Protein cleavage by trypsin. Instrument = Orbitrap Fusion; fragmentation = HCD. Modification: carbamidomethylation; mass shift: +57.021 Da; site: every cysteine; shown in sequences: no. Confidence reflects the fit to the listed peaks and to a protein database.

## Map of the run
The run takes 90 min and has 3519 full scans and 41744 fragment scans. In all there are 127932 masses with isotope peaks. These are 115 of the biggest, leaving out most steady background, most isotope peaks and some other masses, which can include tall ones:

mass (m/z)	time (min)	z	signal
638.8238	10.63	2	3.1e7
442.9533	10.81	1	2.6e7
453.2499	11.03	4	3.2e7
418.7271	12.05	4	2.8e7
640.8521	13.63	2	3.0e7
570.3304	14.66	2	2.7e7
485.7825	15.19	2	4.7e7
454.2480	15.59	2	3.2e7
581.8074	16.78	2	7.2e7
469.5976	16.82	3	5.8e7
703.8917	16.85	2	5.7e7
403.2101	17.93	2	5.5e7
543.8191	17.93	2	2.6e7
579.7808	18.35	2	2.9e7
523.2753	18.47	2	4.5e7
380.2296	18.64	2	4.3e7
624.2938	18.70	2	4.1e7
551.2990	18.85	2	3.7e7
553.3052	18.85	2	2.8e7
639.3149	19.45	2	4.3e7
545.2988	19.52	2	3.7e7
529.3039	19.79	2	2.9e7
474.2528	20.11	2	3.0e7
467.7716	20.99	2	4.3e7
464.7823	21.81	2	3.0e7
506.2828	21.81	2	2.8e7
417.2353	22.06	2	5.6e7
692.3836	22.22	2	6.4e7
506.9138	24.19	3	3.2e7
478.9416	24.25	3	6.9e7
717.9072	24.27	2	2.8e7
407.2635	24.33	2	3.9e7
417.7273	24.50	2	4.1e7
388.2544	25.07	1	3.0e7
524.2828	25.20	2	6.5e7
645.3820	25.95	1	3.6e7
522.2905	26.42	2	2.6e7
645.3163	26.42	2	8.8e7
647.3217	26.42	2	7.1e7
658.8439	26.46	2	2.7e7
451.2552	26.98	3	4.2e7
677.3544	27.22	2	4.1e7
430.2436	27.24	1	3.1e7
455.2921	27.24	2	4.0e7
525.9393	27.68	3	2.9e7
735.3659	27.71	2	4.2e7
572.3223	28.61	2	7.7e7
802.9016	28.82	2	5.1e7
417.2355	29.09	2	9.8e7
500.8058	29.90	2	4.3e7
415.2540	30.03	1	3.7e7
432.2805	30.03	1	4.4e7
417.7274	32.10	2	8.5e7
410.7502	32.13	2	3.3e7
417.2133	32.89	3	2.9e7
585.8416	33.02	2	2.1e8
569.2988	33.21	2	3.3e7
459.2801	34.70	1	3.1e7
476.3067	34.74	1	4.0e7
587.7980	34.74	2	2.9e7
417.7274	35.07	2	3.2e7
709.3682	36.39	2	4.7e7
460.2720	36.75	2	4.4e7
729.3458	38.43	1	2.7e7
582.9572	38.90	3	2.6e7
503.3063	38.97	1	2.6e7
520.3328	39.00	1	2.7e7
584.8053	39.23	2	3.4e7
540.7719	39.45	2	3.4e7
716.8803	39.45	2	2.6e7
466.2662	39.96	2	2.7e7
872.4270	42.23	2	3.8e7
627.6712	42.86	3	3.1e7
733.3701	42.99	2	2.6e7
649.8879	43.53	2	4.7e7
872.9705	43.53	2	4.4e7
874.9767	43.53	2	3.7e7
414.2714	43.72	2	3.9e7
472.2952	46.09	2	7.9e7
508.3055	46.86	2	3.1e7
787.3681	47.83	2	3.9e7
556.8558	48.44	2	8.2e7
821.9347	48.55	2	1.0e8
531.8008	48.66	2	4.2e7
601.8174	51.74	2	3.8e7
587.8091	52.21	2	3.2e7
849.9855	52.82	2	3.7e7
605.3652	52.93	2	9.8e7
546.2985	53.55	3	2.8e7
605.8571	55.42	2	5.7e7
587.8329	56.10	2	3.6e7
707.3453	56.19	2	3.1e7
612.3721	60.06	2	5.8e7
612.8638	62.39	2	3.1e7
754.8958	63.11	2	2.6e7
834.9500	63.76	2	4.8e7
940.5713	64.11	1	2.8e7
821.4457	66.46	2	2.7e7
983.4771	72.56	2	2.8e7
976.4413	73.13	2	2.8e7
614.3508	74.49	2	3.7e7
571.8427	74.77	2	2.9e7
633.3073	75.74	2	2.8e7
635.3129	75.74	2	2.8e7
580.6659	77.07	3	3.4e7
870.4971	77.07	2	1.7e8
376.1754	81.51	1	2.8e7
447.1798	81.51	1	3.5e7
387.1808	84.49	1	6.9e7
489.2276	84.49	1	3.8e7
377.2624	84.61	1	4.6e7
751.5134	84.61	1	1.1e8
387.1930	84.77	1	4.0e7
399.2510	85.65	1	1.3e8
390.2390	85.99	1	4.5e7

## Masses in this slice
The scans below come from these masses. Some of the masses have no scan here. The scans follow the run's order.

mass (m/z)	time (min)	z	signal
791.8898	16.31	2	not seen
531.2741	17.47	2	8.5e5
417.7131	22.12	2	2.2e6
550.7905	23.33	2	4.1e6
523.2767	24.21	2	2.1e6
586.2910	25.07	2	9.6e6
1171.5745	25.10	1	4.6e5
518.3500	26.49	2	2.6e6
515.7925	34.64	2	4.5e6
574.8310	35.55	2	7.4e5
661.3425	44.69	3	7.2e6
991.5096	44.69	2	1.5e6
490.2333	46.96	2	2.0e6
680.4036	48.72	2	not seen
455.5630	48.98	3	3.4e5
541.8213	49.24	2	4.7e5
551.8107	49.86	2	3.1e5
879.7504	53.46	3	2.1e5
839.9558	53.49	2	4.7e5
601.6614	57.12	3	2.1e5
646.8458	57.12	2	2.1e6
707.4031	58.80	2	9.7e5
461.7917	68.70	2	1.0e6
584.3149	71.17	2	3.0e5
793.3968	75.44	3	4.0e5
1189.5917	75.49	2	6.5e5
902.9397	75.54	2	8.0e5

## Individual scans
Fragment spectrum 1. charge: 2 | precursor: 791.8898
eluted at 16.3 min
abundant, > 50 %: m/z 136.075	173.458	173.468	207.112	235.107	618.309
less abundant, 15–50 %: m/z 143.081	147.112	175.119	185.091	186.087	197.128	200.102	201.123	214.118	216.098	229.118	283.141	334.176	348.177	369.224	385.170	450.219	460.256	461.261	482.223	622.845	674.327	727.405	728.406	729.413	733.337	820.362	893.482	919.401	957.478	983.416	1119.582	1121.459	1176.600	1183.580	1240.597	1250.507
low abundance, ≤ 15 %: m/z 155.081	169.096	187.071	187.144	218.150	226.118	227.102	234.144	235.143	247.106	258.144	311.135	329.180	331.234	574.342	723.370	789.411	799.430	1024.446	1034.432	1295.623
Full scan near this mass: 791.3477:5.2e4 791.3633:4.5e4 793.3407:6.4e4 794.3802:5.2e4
Peak annotations: 957.478 y9 | 175.119 y1 | 214.118 b3 | 1240.597 y12 | 674.327 y6 | 369.224 y3 | 893.482 y9-CH4SO | 1183.580 y11 | 1176.600 y12-CH4SO | 1119.582 y11-CH4SO | 143.081 b2
Peptide: AAAQGPEPSVGTM(+15.99)PPR with an M+1 precursor
Probability: 90%

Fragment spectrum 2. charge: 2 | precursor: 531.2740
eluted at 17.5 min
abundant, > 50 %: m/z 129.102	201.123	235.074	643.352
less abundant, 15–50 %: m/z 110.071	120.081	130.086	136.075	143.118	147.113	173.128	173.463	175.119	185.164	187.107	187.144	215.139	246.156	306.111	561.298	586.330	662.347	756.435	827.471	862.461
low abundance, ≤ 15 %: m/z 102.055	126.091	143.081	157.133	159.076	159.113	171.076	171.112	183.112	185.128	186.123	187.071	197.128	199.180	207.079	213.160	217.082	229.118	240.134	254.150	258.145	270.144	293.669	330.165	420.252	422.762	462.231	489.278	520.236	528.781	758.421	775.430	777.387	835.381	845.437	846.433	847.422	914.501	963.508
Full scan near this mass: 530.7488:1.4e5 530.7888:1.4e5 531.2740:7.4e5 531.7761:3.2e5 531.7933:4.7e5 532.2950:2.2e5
Peak annotations: 643.352 y7 | 235.074 b2 | 756.435 y8 | 586.330 y6 | 306.111 b3 | 175.119 y1 | 827.471 y9 | 207.079 a2 | 171.076 b2-CH4SO | 914.501 y10 | 258.145 internal GLS | 240.134 internal GLS-H2O | 293.669 y6(2+) | 489.278 y5
Peptide: M(+15.99)SALGPGGLSR
Probability: 99%

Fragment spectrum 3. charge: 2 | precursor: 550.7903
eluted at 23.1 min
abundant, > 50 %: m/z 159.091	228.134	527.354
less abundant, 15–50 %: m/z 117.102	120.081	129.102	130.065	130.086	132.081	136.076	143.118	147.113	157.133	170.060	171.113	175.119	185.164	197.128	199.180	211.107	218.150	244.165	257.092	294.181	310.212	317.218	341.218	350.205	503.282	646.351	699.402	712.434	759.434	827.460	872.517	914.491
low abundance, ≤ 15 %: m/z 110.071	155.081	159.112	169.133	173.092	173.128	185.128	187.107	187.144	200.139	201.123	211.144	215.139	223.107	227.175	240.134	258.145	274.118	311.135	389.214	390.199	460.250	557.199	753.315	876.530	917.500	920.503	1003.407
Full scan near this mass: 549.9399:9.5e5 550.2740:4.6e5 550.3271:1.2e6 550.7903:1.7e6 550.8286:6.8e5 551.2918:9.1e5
Peak annotations: 159.091 Imm-W | 527.354 y5 | 129.102 y1-H2O | 147.113 y1 | 914.491 y9 | 827.460 y8 | 218.150 y2 | 317.218 y3 | 130.086 y1-NH3 | 712.434 y7 | 310.212 internal PLV | 201.123 y2-NH3 | 200.139 y2-H2O | 274.118 b2 | 557.199 b5-NH3
Peptide: WSDGQPLVAK
Probability: 99%

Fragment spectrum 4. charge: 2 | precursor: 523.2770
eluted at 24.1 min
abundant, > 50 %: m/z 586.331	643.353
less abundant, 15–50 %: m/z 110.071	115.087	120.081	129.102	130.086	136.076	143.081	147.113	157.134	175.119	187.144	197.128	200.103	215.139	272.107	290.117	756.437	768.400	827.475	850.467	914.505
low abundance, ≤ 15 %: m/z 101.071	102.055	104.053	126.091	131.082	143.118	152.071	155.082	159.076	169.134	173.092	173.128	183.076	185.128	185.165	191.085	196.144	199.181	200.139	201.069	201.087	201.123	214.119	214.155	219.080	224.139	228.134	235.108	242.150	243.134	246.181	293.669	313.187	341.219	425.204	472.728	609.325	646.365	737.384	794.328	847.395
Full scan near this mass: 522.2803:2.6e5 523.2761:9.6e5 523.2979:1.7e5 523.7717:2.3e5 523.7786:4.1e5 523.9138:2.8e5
Compared with scan 2, the neutral mass is about 15.99 Da lighter. The peaks in common include scan 2's y1, y6, y6(2+), y7, y8, y9 and y10. Shifted by that mass: scan 2's b2 to 219.080, b3 to 290.117.
Peak annotations: 643.353 y7 | 586.331 y6 | 272.107 b3-H2O | 756.437 y8 | 290.117 b3 | 175.119 y1 | 827.475 y9 | 914.505 y10 | 191.085 a2 | 228.134 internal GGL | 293.669 y6(2+) | 104.053 Imm-M | 219.080 b2 | 201.069 b2-H2O | 242.150 internal ALG
Peptide: MSALGPGGLSR
Probability: 99%

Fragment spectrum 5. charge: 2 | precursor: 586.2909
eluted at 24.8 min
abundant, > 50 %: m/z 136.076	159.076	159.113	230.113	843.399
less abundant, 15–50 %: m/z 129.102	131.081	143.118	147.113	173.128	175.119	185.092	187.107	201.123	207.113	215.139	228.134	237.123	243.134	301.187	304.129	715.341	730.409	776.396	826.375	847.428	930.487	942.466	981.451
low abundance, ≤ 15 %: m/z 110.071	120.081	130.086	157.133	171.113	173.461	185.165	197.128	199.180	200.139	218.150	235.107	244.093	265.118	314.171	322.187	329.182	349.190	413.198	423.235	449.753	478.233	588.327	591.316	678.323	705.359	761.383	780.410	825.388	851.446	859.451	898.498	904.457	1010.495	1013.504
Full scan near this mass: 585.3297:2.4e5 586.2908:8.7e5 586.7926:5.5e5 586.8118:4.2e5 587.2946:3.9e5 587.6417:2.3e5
Peak annotations: 843.399 y6 | 136.076 Imm-Y | 230.113 b3 | 159.076 b2 | 715.341 y5 | 237.123 internal YT-CO | 942.466 y7 | 175.119 y1 | 826.375 y6-NH3 | 143.118 internal AV-CO | 131.081 a2 | 301.187 a4 | 228.134 internal VQ | 171.113 internal AV | 120.081 Imm-F | 1013.504 y8 | 825.388 y6-H2O | 423.235 y3 | 329.182 b4 | 413.198 y6-H2O(2+) | 265.118 internal YT | 322.187 y2 | 200.139 internal VQ-CO
Peptide: TGAVQEYTFR
Probability: 99%

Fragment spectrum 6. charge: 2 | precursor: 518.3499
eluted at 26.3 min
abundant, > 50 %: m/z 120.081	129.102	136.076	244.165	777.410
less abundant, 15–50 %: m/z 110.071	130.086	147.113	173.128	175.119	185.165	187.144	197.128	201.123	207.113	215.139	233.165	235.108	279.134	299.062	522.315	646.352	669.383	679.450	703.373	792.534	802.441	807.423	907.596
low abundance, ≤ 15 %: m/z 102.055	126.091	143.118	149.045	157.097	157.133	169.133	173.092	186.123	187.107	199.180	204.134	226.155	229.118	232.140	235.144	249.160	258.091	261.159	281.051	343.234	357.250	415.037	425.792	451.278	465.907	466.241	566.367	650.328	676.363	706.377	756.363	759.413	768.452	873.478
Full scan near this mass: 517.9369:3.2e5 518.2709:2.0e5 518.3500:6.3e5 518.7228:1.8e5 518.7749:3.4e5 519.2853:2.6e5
Peak annotations: 129.102 y1-H2O | 244.165 y2 | 147.113 y1 | 792.534 b8 | 907.596 y9 | 130.086 y1-NH3 | 679.450 b7 | 226.155 y2-H2O | 425.792 y8(2+) | 186.123 b2 | 566.367 b6 | 357.250 y3
Peptide: KGPAVLILPK
Probability: 99%

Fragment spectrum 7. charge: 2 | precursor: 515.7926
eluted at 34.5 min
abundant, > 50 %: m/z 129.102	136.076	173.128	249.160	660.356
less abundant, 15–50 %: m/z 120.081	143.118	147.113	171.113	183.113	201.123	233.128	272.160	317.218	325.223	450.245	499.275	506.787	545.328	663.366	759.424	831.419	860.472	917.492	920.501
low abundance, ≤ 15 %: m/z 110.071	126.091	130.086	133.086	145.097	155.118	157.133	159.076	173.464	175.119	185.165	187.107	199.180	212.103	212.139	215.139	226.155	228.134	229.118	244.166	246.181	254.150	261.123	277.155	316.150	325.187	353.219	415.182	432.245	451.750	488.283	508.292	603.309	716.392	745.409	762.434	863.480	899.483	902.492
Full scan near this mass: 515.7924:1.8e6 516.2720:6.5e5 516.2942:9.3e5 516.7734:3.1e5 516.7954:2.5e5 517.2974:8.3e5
Peak annotations: 129.102 y1-H2O | 660.356 y6 | 917.492 y9 | 147.113 y1 | 171.113 b2 | 759.424 y7 | 450.245 y9-H2O(2+) | 272.160 b3 | 545.328 y5 | 860.472 y8 | 317.218 y3 | 143.118 a2 | 506.787 prec-H2O(2+) | 130.086 y1-NH3 | 254.150 b3-H2O | 899.483 y9-H2O | 246.181 y2 | 432.245 y4 | 244.166 a3 | 353.219 b4-H2O | 316.150 internal TVD | 415.182 internal DLDA
Peptide: LGTVDLDAVK
Probability: 99%

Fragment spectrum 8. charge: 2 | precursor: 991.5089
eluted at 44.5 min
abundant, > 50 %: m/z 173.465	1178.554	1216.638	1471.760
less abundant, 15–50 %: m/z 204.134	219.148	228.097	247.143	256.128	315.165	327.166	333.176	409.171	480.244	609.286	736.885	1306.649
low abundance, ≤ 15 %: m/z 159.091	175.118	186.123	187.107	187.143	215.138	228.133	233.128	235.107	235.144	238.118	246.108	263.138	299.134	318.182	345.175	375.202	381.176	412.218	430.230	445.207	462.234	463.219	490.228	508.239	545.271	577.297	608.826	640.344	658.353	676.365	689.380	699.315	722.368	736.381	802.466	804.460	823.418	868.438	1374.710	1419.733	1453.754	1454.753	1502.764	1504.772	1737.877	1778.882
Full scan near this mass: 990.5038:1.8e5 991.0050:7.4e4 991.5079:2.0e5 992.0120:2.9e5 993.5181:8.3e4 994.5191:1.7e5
Peak annotations: 1178.554 y10 | 204.134 y2 | 219.148 a2 | 480.244 y4 | 1306.649 y11 | 247.143 b2 | 315.165 y3-H2O | 333.176 y3 | 609.286 y5 | 228.097 internal GST-H2O | 463.219 y4-NH3 | 186.123 y2-H2O | 228.133 internal VAG | 215.138 internal TL | 868.438 y16(2+) | 823.418 y7 | 804.460 b8 | 1502.764 b14 | 676.365 b7 | 545.271 b6-H2O | 1778.882 b16 | 462.234 b5 | 658.353 b7-H2O | 1419.733 y12 | 187.107 y2-NH3 | 318.182 b3 | 375.202 b4 | 187.143 internal TL-CO | 699.315 internal PEETIE | 246.108 internal GST | 722.368 y6
Peptide: FVAGSTLKPEETIEFEGK
Probability: 99%

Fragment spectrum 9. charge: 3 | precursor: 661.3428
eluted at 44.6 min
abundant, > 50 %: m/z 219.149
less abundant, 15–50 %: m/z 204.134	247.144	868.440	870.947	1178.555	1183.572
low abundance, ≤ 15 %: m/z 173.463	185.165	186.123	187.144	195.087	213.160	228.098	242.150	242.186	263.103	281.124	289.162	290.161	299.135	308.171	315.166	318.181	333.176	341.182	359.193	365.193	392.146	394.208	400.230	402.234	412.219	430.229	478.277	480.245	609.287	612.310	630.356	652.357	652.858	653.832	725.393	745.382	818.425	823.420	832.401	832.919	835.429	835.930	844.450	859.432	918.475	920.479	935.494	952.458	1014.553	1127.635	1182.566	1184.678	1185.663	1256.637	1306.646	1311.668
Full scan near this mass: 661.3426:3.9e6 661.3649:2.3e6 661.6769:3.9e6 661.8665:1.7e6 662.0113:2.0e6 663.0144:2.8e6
The same neutral mass as scan 8, at another charge and at about the same time. Recurring here: scan 8's y2, y3, y4, y5, y7, y10, y11 and y16(2+).
Peak annotations: 219.149 a2 | 1178.555 y10 | 868.440 y16(2+) | 247.144 b2 | 204.134 y2 | 480.245 y4 | 609.287 y5 | 832.919 y15(2+) | 242.186 internal LK | 1306.646 y11 | 333.176 y3 | 653.832 y11(2+) | 315.166 y3-H2O | 186.123 y2-H2O | 318.181 b3 | 952.458 y8 | 859.432 y16-H2O(2+) | 359.193 internal GSTL | 823.420 y7
Peptide: FVAGSTLKPEETIEFEGK
Probability: 99%

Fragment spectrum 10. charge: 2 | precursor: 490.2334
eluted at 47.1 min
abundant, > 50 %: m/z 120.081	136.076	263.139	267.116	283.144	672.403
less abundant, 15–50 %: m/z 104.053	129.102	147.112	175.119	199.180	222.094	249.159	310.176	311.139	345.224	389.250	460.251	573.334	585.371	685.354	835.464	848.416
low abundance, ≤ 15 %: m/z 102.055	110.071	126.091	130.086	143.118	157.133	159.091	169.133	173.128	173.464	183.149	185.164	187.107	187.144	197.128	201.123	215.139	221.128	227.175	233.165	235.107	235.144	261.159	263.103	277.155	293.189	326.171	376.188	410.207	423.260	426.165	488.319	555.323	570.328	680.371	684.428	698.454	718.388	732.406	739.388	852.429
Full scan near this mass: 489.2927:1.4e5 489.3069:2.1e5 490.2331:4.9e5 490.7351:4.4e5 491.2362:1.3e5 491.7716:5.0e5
Peak annotations: 136.076 Imm-Y | 120.081 Imm-F | 267.116 a2 | 104.053 Imm-M | 310.176 y2 | 848.416 y6 | 147.112 y1 | 129.102 y1-H2O | 685.354 y5 | 130.086 y1-NH3 | 426.165 internal YDF | 570.328 y4 | 376.188 internal DFL | 423.260 y3 | 277.155 y4-NH3(2+)
Peptide: MYDFLYK
Probability: 99%

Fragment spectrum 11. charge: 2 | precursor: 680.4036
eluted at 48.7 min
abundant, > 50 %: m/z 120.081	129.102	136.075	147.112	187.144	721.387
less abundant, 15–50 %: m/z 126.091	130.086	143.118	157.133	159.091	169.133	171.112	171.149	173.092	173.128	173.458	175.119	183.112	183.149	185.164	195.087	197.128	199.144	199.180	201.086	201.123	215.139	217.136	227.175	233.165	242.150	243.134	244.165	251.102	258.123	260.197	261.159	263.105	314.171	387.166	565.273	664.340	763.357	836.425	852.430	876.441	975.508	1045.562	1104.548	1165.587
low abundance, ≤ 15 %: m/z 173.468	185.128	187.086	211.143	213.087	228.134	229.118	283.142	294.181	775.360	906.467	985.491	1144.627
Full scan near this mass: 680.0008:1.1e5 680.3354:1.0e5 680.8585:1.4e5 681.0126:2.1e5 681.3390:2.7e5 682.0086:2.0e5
Peak annotations: 129.102 y1-H2O | 120.081 Imm-F | 147.112 y1 | 130.086 y1-NH3 | 260.197 y2 | 283.142 b3-NH3
Peptide: KGNVVFLDQVLK
Probability: 60%
Lower-ranked matches: something else (confidence 40%)

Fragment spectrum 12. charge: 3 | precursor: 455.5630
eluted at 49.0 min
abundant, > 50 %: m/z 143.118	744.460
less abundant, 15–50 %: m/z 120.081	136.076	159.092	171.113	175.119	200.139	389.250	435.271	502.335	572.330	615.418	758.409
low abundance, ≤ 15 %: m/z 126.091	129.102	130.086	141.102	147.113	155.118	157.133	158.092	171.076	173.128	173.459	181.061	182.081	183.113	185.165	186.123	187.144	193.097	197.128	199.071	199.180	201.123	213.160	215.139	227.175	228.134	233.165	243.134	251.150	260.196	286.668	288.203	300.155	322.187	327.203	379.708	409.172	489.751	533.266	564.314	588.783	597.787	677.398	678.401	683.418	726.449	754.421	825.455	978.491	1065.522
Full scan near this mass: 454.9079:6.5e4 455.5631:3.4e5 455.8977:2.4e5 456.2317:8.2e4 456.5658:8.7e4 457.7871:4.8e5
Peak annotations: 143.118 a2 | 136.076 Imm-Y | 120.081 Imm-F | 572.330 y4 | 171.113 b2 | 175.119 y1 | 758.409 y5 | 435.271 y3 | 159.092 Imm-W | 322.187 y2 | 300.155 b3 | 588.783 y9-H2O(2+) | 533.266 y8(2+) | 978.491 y7 | 489.751 y7(2+) | 286.668 y4(2+) | 597.787 y9(2+) | 379.708 y5(2+) | 251.150 internal HL | 1065.522 y8 | 158.092 y1-NH3
Peptide: AVESGYWHLFR
Probability: 99%

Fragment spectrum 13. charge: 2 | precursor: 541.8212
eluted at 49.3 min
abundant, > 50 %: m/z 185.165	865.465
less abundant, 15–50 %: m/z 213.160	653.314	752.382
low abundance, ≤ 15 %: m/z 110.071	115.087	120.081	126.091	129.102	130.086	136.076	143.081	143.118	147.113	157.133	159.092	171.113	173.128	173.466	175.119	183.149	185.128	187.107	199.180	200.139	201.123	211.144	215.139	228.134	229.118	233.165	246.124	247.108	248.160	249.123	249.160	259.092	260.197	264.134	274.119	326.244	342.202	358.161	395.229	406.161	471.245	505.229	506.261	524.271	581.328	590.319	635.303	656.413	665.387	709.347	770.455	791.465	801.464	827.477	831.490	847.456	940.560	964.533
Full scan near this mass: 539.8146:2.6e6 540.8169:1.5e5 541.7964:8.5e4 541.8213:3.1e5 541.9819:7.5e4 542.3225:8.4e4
Peak annotations: 827.477 y7 | 129.102 y1-H2O | 147.113 y1 | 656.413 y5 | 130.086 y1-NH3 | 940.560 y8 | 115.087 a2 | 159.092 Imm-W | 260.197 y2 | 143.081 b2 | 770.455 y6
Peptide: AALGNPWIIK
Probability: 90%

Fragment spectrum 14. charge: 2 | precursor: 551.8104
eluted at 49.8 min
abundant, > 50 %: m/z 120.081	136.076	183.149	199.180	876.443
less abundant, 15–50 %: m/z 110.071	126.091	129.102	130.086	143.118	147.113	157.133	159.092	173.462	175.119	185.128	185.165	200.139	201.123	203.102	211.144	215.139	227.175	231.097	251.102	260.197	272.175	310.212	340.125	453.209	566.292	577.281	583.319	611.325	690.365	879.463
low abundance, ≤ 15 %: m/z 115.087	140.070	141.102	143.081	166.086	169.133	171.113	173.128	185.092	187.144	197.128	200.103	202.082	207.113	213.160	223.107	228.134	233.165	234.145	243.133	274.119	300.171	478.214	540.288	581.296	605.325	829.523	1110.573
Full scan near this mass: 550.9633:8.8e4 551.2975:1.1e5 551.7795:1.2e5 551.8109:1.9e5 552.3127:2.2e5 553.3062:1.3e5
Peak annotations: 199.180 a2 | 876.443 y7 | 159.092 Imm-W | 129.102 y1-H2O | 147.113 y1 | 227.175 b2 | 577.281 y5 | 690.365 y6 | 231.097 y4-NH3(2+) | 130.086 y1-NH3 | 234.145 y2 | 478.214 y4
Peptide: IIWIVDESK
Probability: 99%
Likely co-fragmented peptide: SDHILIGGGM(+15.99)AYTFLAAQGHK, charge 4, m/z 551.53; its peaks: 340.125 b3 | 453.209 b4 | 540.288 y5 | 566.292 b5 | 611.325 y6

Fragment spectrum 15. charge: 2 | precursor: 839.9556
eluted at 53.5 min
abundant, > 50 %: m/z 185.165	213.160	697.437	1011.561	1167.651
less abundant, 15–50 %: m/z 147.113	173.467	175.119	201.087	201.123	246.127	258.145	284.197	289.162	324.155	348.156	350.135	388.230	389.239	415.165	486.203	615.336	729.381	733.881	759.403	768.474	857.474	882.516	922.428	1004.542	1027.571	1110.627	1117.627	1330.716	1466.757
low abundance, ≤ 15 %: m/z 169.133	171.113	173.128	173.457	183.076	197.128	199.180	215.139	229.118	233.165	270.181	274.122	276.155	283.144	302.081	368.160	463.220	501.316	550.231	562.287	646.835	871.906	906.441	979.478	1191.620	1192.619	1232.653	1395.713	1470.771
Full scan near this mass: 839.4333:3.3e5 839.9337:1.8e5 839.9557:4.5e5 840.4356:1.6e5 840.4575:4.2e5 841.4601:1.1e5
Peak annotations: 185.165 a2 | 213.160 b2 | 284.197 b3 | 615.336 y5 | 1004.542 y8 | 147.113 y1 | 729.381 y6 | 857.474 y7 | 350.135 internal AYD | 1466.757 y12 | 258.145 y2-H2O | 1117.627 y9 | 389.239 y3 | 733.881 y12(2+) | 562.287 b5 | 276.155 y2 | 463.220 internal IAYD | 1232.653 y10 | 1395.713 y11
Peptide: VIAYDIFKNPELEK
Probability: 99%

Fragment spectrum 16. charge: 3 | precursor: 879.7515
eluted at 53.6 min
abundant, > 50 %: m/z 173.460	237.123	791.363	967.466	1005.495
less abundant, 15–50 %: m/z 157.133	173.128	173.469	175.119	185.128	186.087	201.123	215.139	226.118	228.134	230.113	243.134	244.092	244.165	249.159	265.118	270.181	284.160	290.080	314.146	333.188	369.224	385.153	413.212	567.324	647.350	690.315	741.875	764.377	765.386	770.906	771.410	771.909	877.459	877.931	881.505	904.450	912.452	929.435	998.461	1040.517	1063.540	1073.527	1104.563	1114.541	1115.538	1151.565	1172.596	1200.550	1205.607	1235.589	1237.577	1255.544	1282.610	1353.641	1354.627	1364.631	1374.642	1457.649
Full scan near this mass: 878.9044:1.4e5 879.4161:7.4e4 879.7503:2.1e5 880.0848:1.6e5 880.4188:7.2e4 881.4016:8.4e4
Peak annotations: 1005.495 y9 | 791.363 y7 | 904.450 y8 | 690.315 y6 | 175.119 y1 | 1104.563 y10 | 244.092 internal ADG | 1205.607 y11 | 333.188 y3 | 186.087 b2 | 314.146 b3 | 413.212 b4
Peptide: GQQVNEDALADGAYTVTLTNQDTGR
Probability: 90%

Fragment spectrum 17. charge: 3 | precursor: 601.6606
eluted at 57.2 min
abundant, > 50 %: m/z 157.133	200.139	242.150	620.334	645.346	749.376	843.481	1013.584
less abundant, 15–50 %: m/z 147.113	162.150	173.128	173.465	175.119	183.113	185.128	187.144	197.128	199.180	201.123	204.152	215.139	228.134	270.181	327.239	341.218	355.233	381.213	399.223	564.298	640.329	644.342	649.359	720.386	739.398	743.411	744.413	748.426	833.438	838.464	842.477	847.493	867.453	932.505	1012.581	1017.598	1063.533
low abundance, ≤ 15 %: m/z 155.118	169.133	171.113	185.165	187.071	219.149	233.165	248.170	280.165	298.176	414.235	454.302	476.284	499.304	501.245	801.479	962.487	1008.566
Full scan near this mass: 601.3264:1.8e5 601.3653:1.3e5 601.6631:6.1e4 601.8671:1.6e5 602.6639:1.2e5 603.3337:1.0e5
Peak annotations: 200.139 a2 | 749.376 y7 | 620.334 y6 | 228.134 b2 | 1063.533 y10 | 175.119 y1 | 739.398 y14(2+) | 962.487 y9 | 476.284 y4
Peptide: NIPSLTITNVEGSTLSR with an M+1 precursor
Probability: 99%

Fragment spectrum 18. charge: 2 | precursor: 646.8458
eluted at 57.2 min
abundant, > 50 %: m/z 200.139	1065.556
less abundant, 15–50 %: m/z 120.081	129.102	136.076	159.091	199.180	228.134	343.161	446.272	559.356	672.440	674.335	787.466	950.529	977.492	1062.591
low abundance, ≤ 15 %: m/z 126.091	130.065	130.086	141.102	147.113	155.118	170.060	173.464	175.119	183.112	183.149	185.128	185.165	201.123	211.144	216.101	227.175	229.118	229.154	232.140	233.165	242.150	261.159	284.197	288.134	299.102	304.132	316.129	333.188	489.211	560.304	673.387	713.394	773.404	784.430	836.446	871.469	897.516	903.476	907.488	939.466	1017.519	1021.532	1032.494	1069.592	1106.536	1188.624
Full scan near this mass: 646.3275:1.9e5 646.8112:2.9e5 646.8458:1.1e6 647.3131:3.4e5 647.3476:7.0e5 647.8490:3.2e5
Peak annotations: 200.139 a2 | 1065.556 y9 | 950.529 y8 | 199.180 internal LI-CO | 228.134 b2 | 446.272 y4 | 787.466 y7 | 136.076 Imm-Y | 672.440 y6 | 559.356 y5 | 343.161 b3 | 227.175 internal LI | 333.188 y3 | 201.123 internal ID-CO | 175.119 y1 | 229.118 internal ID | 232.140 y2
Peptide: NIDYDLIITGR
Probability: 99%

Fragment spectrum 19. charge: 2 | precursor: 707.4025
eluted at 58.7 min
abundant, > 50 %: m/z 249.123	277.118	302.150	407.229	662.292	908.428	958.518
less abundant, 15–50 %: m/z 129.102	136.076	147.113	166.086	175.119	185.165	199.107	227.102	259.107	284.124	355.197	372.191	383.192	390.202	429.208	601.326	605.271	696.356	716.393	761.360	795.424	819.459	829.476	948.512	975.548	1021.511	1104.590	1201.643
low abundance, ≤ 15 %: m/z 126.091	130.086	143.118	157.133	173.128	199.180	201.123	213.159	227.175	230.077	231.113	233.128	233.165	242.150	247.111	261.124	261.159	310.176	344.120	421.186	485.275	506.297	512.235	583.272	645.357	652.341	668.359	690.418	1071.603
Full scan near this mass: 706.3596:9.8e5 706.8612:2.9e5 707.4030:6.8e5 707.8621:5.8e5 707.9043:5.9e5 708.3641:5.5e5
Peak annotations: 407.229 y3 | 958.518 y9-NH3 | 185.165 a2 | 390.202 y3-NH3 | 975.548 y9 | 601.326 y11(2+) | 136.076 Imm-Y | 129.102 y1-H2O | 147.113 y1 | 284.124 internal PEG | 795.424 b8 | 383.192 internal VPEG | 1201.643 y11 | 819.459 y7 | 1104.590 y10 | 506.297 y4 | 213.159 b2 | 310.176 y2 | 583.272 internal PEGVEA | 512.235 internal PEGVE | 690.418 y6 | 130.086 y1-NH3
Peptide: LVPEGVEALVPYK
Probability: 99%
Likely co-fragmented peptide: EFIIFVGPSGCGK, charge 2, m/z 705.86; its peaks: 277.118 b2 | 421.186 y4 | 605.271 y6 | 662.292 y7 | 761.360 y8 | 908.428 y9 | 1021.511 y10

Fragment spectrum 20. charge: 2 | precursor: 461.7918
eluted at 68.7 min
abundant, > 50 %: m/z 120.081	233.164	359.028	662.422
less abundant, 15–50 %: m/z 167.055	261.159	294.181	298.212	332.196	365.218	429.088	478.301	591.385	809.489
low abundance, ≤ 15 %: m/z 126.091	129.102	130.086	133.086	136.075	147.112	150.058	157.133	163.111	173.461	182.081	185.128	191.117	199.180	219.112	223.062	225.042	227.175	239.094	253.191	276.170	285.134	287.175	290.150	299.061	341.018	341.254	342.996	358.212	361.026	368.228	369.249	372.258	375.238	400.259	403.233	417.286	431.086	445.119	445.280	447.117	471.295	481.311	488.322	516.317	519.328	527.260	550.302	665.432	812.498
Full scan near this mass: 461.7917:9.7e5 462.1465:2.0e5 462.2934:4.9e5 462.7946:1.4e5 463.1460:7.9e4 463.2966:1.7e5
Peak annotations: 233.164 a2 | 662.422 y6 | 120.081 Imm-F | 809.489 y7 | 294.181 y2 | 261.159 b2 | 365.218 y3 | 298.212 internal ALL | 478.301 y4 | 332.196 b3 | 591.385 y5 | 369.249 internal ALLA | 147.112 y1 | 129.102 y1-H2O | 185.128 internal AL | 219.112 internal FA | 157.133 internal AL-CO | 191.117 internal FA-CO | 445.280 b4 | 276.170 y2-H2O | 417.286 a4 | 130.086 y1-NH3 | 227.175 internal LL | 199.180 internal LL-CO
Peptide: IFALLAFK
Probability: 70%
Lower-ranked matches: IFALIAFK (confidence 25%)
I/L variants: identical fragment masses.

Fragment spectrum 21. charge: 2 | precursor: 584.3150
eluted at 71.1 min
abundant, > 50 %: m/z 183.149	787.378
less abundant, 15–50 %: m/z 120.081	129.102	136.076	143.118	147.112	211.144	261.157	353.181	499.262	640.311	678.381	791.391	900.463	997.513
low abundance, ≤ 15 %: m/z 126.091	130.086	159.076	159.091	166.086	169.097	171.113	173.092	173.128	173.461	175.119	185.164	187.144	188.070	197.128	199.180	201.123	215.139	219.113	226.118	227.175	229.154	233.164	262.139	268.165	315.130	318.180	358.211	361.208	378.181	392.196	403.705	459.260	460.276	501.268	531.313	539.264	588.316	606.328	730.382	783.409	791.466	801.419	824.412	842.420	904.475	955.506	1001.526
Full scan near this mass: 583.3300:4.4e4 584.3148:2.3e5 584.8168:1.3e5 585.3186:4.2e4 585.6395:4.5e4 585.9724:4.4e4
Peak annotations: 787.378 y6 | 120.081 Imm-F | 143.118 a2 | 499.262 y8(2+) | 129.102 y1-H2O | 997.513 y8 | 900.463 y7 | 640.311 y5 | 261.157 y2 | 147.112 y1 | 130.086 y1-NH3 | 171.113 b2 | 539.264 y4 | 268.165 b3 | 392.196 y3 | 358.211 internal PIF | 459.260 internal PIFT | 606.328 internal PIFTF
Peptide: GIPIFTFMNK
Probability: 99%

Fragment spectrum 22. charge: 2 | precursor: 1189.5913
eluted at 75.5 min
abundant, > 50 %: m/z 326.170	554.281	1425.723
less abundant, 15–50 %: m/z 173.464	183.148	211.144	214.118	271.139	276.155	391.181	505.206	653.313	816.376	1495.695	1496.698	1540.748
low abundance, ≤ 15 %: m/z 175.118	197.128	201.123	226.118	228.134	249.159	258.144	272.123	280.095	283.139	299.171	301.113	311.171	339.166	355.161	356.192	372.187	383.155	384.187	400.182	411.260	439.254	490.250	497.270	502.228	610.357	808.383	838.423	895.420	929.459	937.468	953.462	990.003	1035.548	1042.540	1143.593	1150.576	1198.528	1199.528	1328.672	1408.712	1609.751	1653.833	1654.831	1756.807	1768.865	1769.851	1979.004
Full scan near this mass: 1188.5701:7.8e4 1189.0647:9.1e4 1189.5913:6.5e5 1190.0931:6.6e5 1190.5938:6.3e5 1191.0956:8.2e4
Peak annotations: 1425.723 y12 | 554.281 internal PLDLD | 326.170 internal PLD | 816.376 y6 | 653.313 y5 | 1540.748 y13 | 183.148 internal PL-CO | 214.118 b2 | 391.181 y3 | 211.144 internal PL | 276.155 y2 | 271.139 b3 | 400.182 b4 | 490.250 y4 | 439.254 internal PLDL | 283.139 internal PGQ | 1143.593 y9 | 1979.004 y17 | 497.270 internal PGQTL | 1328.672 y11 | 929.459 y7 | 1654.831 y14 iso1 | 1042.540 y8 | 258.144 y2-H2O | 1768.865 y15 | 990.003 y17(2+) | 953.462 b9 | 301.113 internal NGE | 1653.833 y14 | 610.357 internal PGQTLI | 384.187 internal PGQT | 372.187 a4 | 838.423 b8 | 383.155 b4-NH3
Peptide: VNGEPLDLDPGQTLIYYVDEK
Probability: 99%

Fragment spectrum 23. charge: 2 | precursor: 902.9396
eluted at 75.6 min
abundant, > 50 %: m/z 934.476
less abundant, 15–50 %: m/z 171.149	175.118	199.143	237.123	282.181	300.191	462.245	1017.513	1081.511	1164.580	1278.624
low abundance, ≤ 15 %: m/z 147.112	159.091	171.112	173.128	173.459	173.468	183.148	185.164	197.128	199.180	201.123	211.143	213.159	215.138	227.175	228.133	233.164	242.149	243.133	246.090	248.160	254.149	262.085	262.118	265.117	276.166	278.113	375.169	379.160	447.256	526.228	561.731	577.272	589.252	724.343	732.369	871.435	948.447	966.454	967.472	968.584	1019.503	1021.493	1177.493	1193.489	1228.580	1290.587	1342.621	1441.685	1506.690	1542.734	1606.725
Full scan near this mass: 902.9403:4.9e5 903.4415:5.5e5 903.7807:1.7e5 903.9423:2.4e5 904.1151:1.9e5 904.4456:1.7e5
Peak annotations: 934.476 y7 | 171.149 a2 | 1278.624 y10-CH4SO | 1081.511 y8 | 199.143 b2 | 462.245 y3 | 1164.580 y9-CH4SO | 1017.513 y8-CH4SO | 300.191 b3 | 237.123 internal TY-CO | 175.118 y1 | 282.181 b3-H2O | 724.343 y5 | 1228.580 y9 | 201.123 internal VT | 1342.621 y10 | 1542.734 y12-CH4SO | 379.160 internal TYN | 577.272 y4 | 278.113 internal YN | 265.117 internal TY | 183.148 internal PI-CO | 159.091 Imm-W | 1441.685 y11-CH4SO | 262.118 internal NF | 1606.725 y12 | 526.228 internal TYNF | 276.166 y2 | 173.128 internal VT-CO | 211.143 internal PI
Peptide: VVTYNFM(+15.99)PIFDWTR
Probability: 99%
Likely co-fragmented peptide: NM(+15.99)ITGAAQM(+15.99)DGAILVVAATDGVMAQTK, charge 3, m/z 903.78; its peaks: 147.112 y1 | 248.160 y2 | 262.085 b2 | 375.169 b3 | 447.256 y4 | 1021.493 y10 | 1193.489 b12

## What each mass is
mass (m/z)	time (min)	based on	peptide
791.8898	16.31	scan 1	AAAQGPEPSVGTM(+15.99)PPR with an M+1 precursor
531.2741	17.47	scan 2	M(+15.99)SALGPGGLSR
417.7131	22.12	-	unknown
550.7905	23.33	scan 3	WSDGQPLVAK
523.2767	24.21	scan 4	MSALGPGGLSR
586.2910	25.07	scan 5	TGAVQEYTFR
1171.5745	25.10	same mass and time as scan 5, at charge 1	TGAVQEYTFR
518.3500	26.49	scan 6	KGPAVLILPK
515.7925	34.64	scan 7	LGTVDLDAVK
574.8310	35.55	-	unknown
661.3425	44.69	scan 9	FVAGSTLKPEETIEFEGK
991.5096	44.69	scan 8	FVAGSTLKPEETIEFEGK
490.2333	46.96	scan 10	MYDFLYK
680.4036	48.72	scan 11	KGNVVFLDQVLK (uncertain)
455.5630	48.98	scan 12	AVESGYWHLFR
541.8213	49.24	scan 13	AALGNPWIIK
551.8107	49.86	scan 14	IIWIVDESK
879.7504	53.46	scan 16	GQQVNEDALADGAYTVTLTNQDTGR
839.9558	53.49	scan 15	VIAYDIFKNPELEK
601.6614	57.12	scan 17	NIPSLTITNVEGSTLSR with an M+1 precursor
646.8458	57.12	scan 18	NIDYDLIITGR
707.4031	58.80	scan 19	LVPEGVEALVPYK
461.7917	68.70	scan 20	IFALLAFK (I or L uncertain)
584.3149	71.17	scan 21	GIPIFTFMNK
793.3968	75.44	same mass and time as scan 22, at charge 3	VNGEPLDLDPGQTLIYYVDEK
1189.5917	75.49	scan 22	VNGEPLDLDPGQTLIYYVDEK
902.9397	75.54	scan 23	VVTYNFM(+15.99)PIFDWTR